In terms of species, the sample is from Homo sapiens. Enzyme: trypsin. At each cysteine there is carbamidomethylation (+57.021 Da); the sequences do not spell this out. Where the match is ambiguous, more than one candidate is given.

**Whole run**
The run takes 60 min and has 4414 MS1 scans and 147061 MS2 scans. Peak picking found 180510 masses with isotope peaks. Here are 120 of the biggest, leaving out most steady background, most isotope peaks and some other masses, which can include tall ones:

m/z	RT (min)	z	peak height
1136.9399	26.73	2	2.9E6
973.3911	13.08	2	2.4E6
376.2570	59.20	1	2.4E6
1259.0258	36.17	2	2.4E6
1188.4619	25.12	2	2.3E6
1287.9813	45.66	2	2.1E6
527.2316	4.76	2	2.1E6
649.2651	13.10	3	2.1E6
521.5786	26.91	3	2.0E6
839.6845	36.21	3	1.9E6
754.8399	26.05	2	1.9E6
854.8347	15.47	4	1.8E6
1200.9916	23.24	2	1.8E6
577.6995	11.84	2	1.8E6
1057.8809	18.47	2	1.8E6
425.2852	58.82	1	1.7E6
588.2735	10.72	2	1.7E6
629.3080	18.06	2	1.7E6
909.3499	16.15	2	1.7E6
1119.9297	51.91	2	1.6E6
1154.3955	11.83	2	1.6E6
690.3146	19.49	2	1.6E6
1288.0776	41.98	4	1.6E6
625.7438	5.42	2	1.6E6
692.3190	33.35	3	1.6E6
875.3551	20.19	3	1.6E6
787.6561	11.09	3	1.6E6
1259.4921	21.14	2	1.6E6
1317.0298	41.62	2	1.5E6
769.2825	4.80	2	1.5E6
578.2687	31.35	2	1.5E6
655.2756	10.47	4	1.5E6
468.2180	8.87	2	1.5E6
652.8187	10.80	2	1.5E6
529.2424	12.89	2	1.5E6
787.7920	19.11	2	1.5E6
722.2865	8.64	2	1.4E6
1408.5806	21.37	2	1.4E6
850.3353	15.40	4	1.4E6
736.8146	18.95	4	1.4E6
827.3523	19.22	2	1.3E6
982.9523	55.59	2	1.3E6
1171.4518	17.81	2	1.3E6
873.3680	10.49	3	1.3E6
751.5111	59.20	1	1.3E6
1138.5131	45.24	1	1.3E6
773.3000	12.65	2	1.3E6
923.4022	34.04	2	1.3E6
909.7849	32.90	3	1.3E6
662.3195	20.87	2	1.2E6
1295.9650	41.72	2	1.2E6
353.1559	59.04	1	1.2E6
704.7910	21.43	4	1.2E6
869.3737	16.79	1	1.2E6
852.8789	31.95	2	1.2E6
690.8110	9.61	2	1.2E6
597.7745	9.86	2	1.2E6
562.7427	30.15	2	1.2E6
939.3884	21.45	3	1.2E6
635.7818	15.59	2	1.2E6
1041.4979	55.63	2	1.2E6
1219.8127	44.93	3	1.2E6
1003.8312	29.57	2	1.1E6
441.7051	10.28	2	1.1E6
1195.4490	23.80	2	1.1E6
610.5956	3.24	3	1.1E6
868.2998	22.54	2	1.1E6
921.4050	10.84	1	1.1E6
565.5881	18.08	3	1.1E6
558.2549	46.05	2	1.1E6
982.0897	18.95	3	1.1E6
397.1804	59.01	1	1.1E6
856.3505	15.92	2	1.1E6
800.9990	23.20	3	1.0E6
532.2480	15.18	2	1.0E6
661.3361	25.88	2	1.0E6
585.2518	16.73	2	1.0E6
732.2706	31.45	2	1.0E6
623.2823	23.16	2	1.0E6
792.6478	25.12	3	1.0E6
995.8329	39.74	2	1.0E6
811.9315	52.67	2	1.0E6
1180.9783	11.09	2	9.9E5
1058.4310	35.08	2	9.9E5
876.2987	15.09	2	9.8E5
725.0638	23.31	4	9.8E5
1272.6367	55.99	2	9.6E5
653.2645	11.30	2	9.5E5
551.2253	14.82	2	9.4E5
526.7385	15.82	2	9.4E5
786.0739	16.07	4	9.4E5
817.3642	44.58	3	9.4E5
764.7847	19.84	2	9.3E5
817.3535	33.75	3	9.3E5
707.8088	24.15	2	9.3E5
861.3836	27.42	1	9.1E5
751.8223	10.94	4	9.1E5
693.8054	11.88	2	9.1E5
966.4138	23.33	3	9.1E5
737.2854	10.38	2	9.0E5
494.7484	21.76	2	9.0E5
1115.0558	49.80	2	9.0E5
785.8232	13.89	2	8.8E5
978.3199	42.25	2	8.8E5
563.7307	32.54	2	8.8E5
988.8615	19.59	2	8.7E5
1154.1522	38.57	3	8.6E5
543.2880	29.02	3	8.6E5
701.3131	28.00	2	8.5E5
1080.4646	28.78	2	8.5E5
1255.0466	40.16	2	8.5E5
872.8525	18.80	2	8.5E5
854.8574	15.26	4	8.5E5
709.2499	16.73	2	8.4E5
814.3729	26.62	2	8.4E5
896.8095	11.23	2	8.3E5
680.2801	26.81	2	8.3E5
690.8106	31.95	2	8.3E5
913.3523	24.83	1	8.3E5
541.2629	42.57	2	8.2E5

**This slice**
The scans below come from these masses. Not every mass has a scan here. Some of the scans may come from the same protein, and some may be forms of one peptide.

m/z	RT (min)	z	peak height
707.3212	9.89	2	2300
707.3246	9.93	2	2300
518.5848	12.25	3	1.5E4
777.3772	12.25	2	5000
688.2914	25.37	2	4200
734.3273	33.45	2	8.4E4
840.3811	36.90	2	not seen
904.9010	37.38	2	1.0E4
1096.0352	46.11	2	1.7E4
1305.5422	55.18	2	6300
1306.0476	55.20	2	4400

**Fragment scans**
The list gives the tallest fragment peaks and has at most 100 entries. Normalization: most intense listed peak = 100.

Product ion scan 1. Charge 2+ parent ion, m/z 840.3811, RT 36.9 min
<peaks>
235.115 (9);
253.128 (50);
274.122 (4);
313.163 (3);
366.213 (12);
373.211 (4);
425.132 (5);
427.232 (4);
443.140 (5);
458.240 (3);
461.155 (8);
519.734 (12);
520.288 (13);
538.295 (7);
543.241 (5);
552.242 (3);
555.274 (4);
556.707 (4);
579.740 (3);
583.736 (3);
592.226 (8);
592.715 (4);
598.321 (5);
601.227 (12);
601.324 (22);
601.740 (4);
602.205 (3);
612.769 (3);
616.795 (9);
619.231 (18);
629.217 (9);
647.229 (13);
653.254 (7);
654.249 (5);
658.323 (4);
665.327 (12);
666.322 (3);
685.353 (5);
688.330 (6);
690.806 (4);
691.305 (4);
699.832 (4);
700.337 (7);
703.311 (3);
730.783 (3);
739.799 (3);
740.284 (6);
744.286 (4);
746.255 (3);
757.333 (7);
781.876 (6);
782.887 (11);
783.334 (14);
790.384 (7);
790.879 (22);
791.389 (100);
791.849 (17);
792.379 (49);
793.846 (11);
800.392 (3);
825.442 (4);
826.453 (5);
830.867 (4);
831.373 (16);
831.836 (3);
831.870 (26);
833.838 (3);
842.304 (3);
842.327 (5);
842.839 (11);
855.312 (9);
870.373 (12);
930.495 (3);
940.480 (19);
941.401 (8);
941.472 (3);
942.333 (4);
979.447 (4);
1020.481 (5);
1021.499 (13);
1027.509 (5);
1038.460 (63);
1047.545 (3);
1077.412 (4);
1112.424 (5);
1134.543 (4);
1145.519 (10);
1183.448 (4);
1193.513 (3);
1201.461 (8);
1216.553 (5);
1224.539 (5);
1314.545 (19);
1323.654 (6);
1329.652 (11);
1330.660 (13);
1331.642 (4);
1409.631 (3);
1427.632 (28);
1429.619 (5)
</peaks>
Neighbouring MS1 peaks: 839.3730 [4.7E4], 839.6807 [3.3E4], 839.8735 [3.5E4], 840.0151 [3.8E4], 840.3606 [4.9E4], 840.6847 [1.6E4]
Ranked matches:
- KDS[+79.9663]LESDSSTAIIPH (firm, 98%)
Source protein: Suppressor of fused homolog (SUFU, Q9UMX1)
Fragment ions: parent-H3PO4++ 791.389 | y2 253.128 | b13 1427.632 | parent-NH3++ 831.870 | b12 1314.545 | y9 940.480 | parent-H2O++ 831.373 | b13-H3PO4 iso1 1330.660 | y3 366.213 | b11++ 601.227 | b13-H3PO4++ 665.327 | b13-H3PO4 1329.652 | b7 855.312 | b11-H2O++ 592.226 | b11 1201.461 | b5 653.254 | b7-H3PO4 757.333 | b6 740.284 | y10 1027.509 | b10-H2O 1112.424 | b12-H3PO4 1216.553 | b11-H2O 1183.448 | y8 825.442 | b11-NH3++ 592.715 | STAI internal 373.211 | b10-H2O++ 556.707 | b8 942.333 | b5-H3PO4 555.274 | b13-H2O 1409.631 | b11-H3PO4++ 552.242

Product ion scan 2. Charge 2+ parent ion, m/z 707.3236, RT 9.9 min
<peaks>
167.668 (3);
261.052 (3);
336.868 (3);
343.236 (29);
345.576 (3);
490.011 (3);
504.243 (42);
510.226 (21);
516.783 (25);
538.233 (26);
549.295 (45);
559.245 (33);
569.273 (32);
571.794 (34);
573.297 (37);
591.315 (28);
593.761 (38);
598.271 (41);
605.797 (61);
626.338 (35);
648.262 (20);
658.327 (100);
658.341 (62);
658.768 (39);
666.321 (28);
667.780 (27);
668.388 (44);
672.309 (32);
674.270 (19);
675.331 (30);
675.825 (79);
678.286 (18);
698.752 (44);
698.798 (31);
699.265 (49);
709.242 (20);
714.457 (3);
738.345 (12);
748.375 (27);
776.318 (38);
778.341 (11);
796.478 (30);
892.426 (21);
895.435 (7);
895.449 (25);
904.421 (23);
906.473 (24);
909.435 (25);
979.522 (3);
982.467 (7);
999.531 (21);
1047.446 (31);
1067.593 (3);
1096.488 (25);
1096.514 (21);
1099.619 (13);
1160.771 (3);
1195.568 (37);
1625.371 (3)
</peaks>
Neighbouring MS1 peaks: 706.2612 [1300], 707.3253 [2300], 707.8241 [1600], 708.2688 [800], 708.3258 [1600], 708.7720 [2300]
Ranked matches:
- AM[+15.9949]VDSQQKS[+79.9663]PVK (firm, 99%)
Source protein: Dystonin (DST, Q03001)
Fragment ions: parent-H3PO4++ 658.341 | y10-H3PO4++ 549.295 | b7 776.318 | y10 1195.568 | y7-H3PO4 796.478 | y3 343.236 | y6-H2O 748.375 | b8 904.421 | y4 510.226 | y9 1096.514 | b6 648.262

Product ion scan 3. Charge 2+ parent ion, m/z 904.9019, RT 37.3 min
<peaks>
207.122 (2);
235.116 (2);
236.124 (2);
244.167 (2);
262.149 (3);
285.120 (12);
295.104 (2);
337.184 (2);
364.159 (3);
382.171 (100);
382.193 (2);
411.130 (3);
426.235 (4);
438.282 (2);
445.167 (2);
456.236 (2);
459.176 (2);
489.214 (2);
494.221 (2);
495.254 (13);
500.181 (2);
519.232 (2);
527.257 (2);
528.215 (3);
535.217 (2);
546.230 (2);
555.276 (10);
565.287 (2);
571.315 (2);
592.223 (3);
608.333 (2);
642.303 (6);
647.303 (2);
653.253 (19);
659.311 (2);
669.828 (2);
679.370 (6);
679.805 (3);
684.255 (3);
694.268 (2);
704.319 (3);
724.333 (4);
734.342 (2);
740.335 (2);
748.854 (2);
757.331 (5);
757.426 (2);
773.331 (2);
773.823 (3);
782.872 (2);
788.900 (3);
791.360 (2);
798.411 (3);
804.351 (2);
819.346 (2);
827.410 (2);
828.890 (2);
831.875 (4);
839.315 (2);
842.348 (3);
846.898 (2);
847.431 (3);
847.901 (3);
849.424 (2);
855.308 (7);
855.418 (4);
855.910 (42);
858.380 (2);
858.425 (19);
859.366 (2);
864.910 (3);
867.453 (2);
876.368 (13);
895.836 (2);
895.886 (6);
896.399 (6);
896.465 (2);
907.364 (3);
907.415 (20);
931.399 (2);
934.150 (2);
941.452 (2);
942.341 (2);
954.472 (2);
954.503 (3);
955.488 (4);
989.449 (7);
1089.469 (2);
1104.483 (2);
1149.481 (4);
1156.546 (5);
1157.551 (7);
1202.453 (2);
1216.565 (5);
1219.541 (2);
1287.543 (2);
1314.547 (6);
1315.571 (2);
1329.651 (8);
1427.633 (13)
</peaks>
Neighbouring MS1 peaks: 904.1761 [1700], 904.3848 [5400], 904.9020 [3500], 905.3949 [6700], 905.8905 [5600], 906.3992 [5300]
Compared with scan 1, this peptide measures about 129.04 Da heavier. Recurring here: scan 1's b5, b7, b8, b12 and b13. Shifted by that mass: that scan's y2 to 382.171 (y3 here), y3 to 495.254 (y4 here), y8 to 954.503 (y9 here), y10 to 1156.546 (y11 here).
Ranked matches:
- KDS[+79.9663]LESDSSTAIIPHE (firm, 99%)
Source protein: Suppressor of fused homolog (SUFU, Q9UMX1)
Fragment ions: y3 382.171 | parent-H3PO4++ 855.910 | b5 653.253 | b13 1427.633 | y4 495.254 | y2 285.120 | b5-H3PO4 555.276 | b13-H3PO4 1329.651 | b7 855.308 | parent-NH3++ 896.399 | b6-H3PO4 642.303 | b12 1314.547 | parent-H2O++ 895.886 | y6 679.370 | b12-H3PO4 1216.565 | b7-H3PO4 757.331 | y11 1156.546 | b4-H3PO4 426.235 | y3-H2O 364.159 | b11-H2O++ 592.223 | b3 411.130 | y9 954.503 | y8 867.453 | PH internal 235.116 | y14-H3PO4++ 734.342 | b9-H3PO4 931.399 | b8 942.341 | y5 608.333 | PH-CO internal 207.122

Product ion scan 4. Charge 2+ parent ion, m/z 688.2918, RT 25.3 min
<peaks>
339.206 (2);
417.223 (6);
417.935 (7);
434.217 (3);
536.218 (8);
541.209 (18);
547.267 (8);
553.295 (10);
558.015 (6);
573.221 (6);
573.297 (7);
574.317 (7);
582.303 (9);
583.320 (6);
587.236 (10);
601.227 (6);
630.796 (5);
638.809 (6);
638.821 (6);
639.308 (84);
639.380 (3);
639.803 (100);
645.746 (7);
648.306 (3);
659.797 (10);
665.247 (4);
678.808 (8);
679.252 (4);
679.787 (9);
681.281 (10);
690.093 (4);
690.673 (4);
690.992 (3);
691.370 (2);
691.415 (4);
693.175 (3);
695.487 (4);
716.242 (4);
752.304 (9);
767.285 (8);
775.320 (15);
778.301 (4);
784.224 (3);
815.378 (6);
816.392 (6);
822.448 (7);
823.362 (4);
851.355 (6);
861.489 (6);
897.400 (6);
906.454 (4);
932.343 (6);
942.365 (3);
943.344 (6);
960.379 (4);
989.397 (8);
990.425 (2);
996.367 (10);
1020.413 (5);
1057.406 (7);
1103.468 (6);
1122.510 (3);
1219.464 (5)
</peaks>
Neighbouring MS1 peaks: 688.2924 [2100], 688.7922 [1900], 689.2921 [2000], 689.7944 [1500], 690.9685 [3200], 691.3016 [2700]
Ranked matches:
- YNRS[+79.9663]DIMPSGR (good, 95%)
Source protein: Pumilio homolog 2 (PUM2, Q8TB72)
Fragment ions: parent-H3PO4++ 639.308 | parent-NH3++ 679.787 | y5 547.267 | b8 1057.406 | b10++ 601.227 | b7-NH3 943.344 | b7 960.379 | b5 716.242 | b3 434.217 | y8 942.365

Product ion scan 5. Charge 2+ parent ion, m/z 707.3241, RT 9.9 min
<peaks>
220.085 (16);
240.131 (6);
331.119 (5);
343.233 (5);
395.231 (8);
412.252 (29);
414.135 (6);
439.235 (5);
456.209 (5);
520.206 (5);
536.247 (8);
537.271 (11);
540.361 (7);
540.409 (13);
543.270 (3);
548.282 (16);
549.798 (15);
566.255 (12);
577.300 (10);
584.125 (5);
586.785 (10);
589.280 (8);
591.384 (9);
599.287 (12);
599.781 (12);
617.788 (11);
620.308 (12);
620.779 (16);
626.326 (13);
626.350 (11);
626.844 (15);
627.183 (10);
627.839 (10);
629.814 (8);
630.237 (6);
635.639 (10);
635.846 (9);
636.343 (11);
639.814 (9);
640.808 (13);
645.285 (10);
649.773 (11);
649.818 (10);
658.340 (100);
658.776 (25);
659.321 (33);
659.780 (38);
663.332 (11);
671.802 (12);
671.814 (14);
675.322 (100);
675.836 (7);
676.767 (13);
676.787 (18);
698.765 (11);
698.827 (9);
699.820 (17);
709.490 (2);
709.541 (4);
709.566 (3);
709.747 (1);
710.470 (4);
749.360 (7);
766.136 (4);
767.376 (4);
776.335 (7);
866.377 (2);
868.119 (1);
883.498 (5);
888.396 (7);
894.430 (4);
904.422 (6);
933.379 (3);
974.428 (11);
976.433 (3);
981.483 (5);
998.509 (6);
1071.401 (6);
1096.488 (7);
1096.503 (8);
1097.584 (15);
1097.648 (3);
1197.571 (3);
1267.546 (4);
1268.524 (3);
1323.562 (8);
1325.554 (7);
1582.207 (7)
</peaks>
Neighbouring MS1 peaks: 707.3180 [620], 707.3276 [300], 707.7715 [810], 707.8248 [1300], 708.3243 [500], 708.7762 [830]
Same precursor as scan 2 and at about the same time. The peaks in common include that scan's b7, b8, y3 and y9.
Ranked matches:
- AM[+15.9949]VDSQQKS[+79.9663]PVK (firm, 99%)
Source protein: Dystonin (DST, Q03001)
Fragment ions: parent-H3PO4++ 658.340 | parent-CH4SO++ 675.322 | y4-H3PO4 412.252 | y10-H3PO4 1097.584 | y11++ 671.802 | y5-H2O 620.308 | y10-H2O++ 589.280 | y9 1096.503 | y6-NH3 749.360 | b7 776.335 | y9-H3PO4 998.509 | b8 904.422 | b9 1071.401 | b5-CH4SO 456.209 | y8-H3PO4 883.498 | y8 981.483 | b5 520.206 | y3 343.233 | y7 894.430 | b11 1267.546

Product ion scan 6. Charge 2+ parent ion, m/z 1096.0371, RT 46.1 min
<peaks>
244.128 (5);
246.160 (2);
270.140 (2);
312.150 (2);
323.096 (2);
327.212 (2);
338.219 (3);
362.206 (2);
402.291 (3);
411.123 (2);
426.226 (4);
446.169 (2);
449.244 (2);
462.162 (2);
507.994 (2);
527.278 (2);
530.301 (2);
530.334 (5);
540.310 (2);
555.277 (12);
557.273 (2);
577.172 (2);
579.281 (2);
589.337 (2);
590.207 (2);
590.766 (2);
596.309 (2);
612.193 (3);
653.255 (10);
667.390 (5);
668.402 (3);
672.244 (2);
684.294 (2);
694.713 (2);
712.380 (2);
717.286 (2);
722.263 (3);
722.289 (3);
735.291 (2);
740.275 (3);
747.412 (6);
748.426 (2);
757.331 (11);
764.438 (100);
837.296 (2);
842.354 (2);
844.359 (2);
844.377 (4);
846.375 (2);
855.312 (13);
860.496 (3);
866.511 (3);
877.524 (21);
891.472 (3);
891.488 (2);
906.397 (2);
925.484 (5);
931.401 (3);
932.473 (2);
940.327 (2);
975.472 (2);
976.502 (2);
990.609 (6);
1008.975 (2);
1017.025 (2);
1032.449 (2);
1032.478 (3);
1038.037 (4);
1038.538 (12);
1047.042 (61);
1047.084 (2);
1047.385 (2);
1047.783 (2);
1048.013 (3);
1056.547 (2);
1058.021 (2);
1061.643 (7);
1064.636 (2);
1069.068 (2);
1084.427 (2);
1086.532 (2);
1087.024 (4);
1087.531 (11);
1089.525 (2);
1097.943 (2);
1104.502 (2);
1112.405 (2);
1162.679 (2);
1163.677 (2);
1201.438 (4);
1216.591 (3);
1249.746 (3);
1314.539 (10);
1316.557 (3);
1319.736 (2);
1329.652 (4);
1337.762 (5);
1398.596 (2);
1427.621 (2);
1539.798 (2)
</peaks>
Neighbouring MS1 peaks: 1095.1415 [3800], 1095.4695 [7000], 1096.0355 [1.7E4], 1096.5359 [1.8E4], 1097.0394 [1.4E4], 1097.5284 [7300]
Against scan 3, this peptide measures about 382.27 Da heavier. Recurring here: that scan's b3, b5, b7, b12 and b13. Shifted by that mass: that scan's y2 to 667.390 (y5 here), y3 to 764.438 (y6 here), y4 to 877.524 (y7 here), y5 to 990.609 (y8 here), y6 to 1061.643 (y9 here).
Ranked matches:
- KDS[+79.9663]LESDSSTAIIPHELIR (firm, 99%)
Source protein: Suppressor of fused homolog (SUFU, Q9UMX1)
Fragment ions: y6 764.438 | parent-H3PO4++ 1047.042 | y7 877.524 | b7 855.312 | b5-H3PO4 555.277 | parent-NH3++ 1087.531 | b7-H3PO4 757.331 | b5 653.255 | b12 1314.539 | y9 1061.643 | y8 990.609 | y6-NH3 747.412 | y4 530.334 | y5 667.390 | b2 244.128 | y17-H3PO4++ 925.484 | parent-H2O++ 1087.024 | b4-H3PO4 426.226 | b8-H3PO4 844.377 | b13-H3PO4 1329.652 | y7-NH3 860.496 | b6-H2O 722.263 | b9-H3PO4 931.401 | b6 740.275 | b18++ 1008.975 | b3 411.123 | b13 1427.621 | y10 iso1 1163.677 | y10 1162.679 | b7-H2O 837.296 | b10-H2O 1112.405 | y12-NH3 1319.736 | b10-H3PO4 1032.449

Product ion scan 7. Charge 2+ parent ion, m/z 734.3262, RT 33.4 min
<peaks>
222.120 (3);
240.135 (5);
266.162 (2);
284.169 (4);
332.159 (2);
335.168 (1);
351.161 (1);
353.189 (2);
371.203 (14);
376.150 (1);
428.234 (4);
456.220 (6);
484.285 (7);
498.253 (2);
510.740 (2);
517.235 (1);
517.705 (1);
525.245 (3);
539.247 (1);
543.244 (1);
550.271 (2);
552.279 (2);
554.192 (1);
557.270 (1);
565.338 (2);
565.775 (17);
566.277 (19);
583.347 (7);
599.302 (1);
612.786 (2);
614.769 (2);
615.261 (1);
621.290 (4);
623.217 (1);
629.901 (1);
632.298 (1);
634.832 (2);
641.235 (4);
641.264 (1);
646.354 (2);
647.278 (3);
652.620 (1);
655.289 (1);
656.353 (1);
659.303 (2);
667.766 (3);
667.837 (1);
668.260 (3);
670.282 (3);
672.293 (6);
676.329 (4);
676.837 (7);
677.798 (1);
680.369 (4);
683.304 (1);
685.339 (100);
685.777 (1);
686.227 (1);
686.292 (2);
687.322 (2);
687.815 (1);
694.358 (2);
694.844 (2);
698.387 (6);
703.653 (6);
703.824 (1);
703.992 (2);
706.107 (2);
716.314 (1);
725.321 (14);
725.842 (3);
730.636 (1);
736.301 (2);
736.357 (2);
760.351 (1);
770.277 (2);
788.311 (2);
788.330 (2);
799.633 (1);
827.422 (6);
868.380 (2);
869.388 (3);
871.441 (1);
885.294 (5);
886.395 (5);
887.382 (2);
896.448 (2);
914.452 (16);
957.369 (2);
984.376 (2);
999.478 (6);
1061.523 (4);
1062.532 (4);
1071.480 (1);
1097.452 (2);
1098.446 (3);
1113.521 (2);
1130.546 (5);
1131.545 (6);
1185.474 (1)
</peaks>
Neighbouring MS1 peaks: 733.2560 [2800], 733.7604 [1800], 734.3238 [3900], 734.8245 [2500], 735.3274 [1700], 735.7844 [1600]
Ranked matches:
- [-17.0265]-QKS[+79.9663]FSEDVISHK (firm, 99%)
Source protein: Dystonin (DST, Q03001)
Fragment ions: parent-H3PO4++ 685.339 | y10-H3PO4++ iso1 566.277 | y10-H3PO4++ 565.775 | y8 914.452 | parent-H2O++ 725.321 | y3 371.203 | y4 484.285 | y5 583.347 | b9-H3PO4 999.478 | y10-H3PO4 iso1 1131.545 | b6-H3PO4 672.293 | y7 827.422 | y6 698.387 | b4-H3PO4 456.220 | y10-H3PO4 1130.546 | b7 885.294 | b8-H3PO4 886.395 | b2 240.135 | y9 iso1 1062.532 | y2 284.169 | b5 641.235 | y6-H2O 680.369 | y9 1061.523 | b9 iso1 1098.446 | b2-H2O 222.120 | b9 1097.452 | y8-H2O 896.448 | y10++ 614.769 | y3-H2O 353.189 | y2-H2O 266.162 | y5-H2O 565.338 | b6 770.277 | b8 984.376 | b5-H2O 623.217 | b4 554.192

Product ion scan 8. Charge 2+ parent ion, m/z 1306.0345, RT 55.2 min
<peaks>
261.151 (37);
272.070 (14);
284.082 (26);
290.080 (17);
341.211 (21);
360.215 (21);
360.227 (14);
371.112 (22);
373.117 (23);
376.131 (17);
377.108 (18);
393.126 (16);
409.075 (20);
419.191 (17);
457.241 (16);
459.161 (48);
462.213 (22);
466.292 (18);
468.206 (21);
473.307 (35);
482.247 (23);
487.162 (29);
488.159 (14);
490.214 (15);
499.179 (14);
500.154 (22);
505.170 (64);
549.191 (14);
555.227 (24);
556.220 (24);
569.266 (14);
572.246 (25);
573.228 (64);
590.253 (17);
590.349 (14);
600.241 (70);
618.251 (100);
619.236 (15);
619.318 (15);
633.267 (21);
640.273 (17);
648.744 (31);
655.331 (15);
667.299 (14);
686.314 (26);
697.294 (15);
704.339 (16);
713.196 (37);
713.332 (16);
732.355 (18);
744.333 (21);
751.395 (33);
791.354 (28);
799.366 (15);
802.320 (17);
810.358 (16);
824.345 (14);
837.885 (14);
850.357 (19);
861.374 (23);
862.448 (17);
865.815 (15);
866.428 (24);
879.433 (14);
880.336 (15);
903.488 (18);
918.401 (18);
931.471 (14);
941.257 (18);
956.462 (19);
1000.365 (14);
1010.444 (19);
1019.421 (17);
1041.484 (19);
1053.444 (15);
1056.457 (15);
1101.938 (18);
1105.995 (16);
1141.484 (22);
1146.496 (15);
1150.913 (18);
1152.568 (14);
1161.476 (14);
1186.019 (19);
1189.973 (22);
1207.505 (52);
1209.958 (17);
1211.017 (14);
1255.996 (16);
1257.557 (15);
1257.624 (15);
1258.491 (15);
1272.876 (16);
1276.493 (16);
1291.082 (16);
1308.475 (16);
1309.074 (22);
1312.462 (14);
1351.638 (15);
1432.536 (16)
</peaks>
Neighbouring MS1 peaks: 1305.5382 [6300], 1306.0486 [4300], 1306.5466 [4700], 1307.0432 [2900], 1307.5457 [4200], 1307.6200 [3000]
Ranked matches:
- ECTNILEGDESDS[+79.9663]LTDYDIVGGK picked at isotope +1 (tentative, 55%)
- ECTNILEGDES[+79.9663]DSLTDYDIVGGK picked at isotope +1 (speculative, 15%)
- ECTNILEGDESDSLT[+79.9663]DYDIVGGK picked at isotope +1 (speculative, 15%)
Source protein: Dystonin (DST, Q03001)
Fragment ions (first sequence): b5 618.251 | b5-H2O 600.241 | b4 505.170 | y3 261.151 | y5 473.307 | y7 751.395 | b4-H2O 487.162 | y8 866.428 | b3-H2O 373.117 | b2 290.080 | b6-H2O 713.332 | b13-H3PO4 1432.536 | y19++ 1053.444 | y13-H3PO4 1351.638 | y4 360.227 | b10 1161.476 | b2-H2O 272.070

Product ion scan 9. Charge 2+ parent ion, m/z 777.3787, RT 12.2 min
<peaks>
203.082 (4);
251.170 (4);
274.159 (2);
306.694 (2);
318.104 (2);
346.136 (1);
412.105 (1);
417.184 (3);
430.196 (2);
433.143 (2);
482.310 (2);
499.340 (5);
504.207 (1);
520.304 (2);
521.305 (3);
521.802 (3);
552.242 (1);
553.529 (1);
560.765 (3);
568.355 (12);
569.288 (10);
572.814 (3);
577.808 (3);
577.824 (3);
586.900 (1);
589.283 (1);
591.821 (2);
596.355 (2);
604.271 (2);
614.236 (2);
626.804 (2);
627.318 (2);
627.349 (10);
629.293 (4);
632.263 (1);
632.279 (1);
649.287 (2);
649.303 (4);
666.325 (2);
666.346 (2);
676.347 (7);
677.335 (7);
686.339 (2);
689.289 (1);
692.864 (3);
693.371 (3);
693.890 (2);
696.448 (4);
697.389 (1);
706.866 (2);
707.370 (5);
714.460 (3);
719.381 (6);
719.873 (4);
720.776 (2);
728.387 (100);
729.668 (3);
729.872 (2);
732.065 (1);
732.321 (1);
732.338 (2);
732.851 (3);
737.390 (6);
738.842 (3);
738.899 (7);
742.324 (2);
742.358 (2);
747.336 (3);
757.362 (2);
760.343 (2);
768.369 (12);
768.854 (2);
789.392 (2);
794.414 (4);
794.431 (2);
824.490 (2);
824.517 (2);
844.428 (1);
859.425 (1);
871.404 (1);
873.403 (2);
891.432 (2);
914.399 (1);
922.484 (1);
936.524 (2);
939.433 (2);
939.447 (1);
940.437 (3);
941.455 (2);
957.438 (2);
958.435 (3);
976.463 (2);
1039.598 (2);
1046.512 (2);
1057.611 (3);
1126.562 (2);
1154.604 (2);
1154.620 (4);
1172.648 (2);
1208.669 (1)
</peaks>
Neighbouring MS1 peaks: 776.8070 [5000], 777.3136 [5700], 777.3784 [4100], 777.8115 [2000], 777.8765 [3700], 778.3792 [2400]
Ranked matches:
- AMVDSQQKS[+79.9663]PVKR (firm, 99%)
Source protein: Dystonin (DST, Q03001)
Fragment ions: parent-H3PO4++ 728.387 | y5-H3PO4 568.355 | parent-H2O++ 768.369 | y9++ 569.288 | y11-H3PO4++ 627.349 | y11++ 676.347 | y4 499.340 | y10-H3PO4 1154.620 | y5-NH3 649.303 | b2 203.082 | y6-H3PO4 696.448 | y12-H3PO4++ iso1 693.371 | y12-H2O++ 732.851 | y10-H3PO4++ 577.824 | b4 417.184 | y12-H3PO4++ 692.864 | y5 666.325 | y9-H3PO4++ 520.304 | a3 274.159 | y4-NH3 482.310 | y7-H3PO4 824.517 | y10++ 626.804 | b7-H2O 742.324 | parent-NH3++ 768.854 | b7 760.343 | VDSQ internal 430.196 | y9-H3PO4 1039.598 | a7 732.338 | y6 794.431 | b9-H3PO4 957.438 | b8-NH3 871.404 | b5 504.207 | b6 632.279 | y7 922.484

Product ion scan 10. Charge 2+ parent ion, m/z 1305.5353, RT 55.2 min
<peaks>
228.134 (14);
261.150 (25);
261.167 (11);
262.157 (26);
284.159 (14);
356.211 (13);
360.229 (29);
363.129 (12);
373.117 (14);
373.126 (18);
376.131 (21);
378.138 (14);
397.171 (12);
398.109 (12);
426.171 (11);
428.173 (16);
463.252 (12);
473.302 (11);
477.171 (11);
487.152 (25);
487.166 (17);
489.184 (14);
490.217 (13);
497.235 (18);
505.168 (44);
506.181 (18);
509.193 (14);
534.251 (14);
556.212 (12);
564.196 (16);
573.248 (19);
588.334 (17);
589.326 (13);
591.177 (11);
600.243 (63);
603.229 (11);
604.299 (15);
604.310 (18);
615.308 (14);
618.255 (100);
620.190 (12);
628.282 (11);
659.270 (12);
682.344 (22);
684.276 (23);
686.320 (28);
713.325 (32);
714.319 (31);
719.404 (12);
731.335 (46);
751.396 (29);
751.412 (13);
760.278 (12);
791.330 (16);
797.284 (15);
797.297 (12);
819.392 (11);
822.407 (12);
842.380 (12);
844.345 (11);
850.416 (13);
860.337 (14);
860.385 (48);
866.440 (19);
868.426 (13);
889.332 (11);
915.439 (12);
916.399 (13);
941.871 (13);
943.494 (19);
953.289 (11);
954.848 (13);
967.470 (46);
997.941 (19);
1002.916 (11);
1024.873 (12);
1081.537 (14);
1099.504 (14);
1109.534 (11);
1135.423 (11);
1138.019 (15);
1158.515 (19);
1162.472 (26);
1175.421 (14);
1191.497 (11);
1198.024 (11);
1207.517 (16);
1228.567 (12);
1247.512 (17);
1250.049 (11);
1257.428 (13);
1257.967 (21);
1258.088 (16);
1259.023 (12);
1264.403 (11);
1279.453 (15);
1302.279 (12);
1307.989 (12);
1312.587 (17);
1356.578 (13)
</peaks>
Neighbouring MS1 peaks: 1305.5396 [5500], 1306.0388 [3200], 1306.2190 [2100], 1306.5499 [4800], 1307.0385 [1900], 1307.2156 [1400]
Ranked matches:
- ECTNILEGDES[+79.9663]DSLTDYDIVGGK (tentative, 50%)
- ECTNILEGDESDS[+79.9663]LTDYDIVGGK (tentative, 40%)
Source protein: Dystonin (DST, Q03001)
Fragment ions (first sequence): b5 618.255 | b5-H2O 600.243 | b7 860.385 | y9 967.470 | b6 731.335 | b4 505.168 | b6-H2O 713.325 | b6-NH3 714.319 | y4 360.229 | y7 751.396 | y8 866.440 | b4-H2O 487.166 | y6 588.334 | b3-H2O 373.117 | a3 363.129 | b7-H2O 842.380 | y5 473.302 | a4 477.171

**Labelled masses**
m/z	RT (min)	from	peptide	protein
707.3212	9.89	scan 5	AM[+15.9949]VDSQQKS[+79.9663]PVK	DST
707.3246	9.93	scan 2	AM[+15.9949]VDSQQKS[+79.9663]PVK	DST
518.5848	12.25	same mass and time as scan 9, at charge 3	AMVDSQQKS[+79.9663]PVKR	DST
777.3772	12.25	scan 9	AMVDSQQKS[+79.9663]PVKR	DST
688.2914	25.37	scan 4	YNRS[+79.9663]DIMPSGR	PUM2
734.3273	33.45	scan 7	[-17.0265]-QKS[+79.9663]FSEDVISHK	DST
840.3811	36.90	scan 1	KDS[+79.9663]LESDSSTAIIPH	SUFU
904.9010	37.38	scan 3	KDS[+79.9663]LESDSSTAIIPHE	SUFU
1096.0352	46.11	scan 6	KDS[+79.9663]LESDSSTAIIPHELIR	SUFU
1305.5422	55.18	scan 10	ECTNILEGDES[+79.9663]DSLTDYDIVGGK (site uncertain)	DST
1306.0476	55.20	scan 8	ECTNILEGDESDS[+79.9663]LTDYDIVGGK picked at isotope +1 (site uncertain)	DST

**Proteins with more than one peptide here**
- Scans 1, 3 and 6: 3 peptides of Suppressor of fused homolog (SUFU, Q9UMX1). These scans cover residues 344-362 of its 484 residues.
- Scans 2, 5, 7, 8, 9 and 10: 4 peptides of Dystonin (DST, Q03001). These scans cover residues 1374-1386, 2517-2539 and 3966-3977 of its 7570 residues.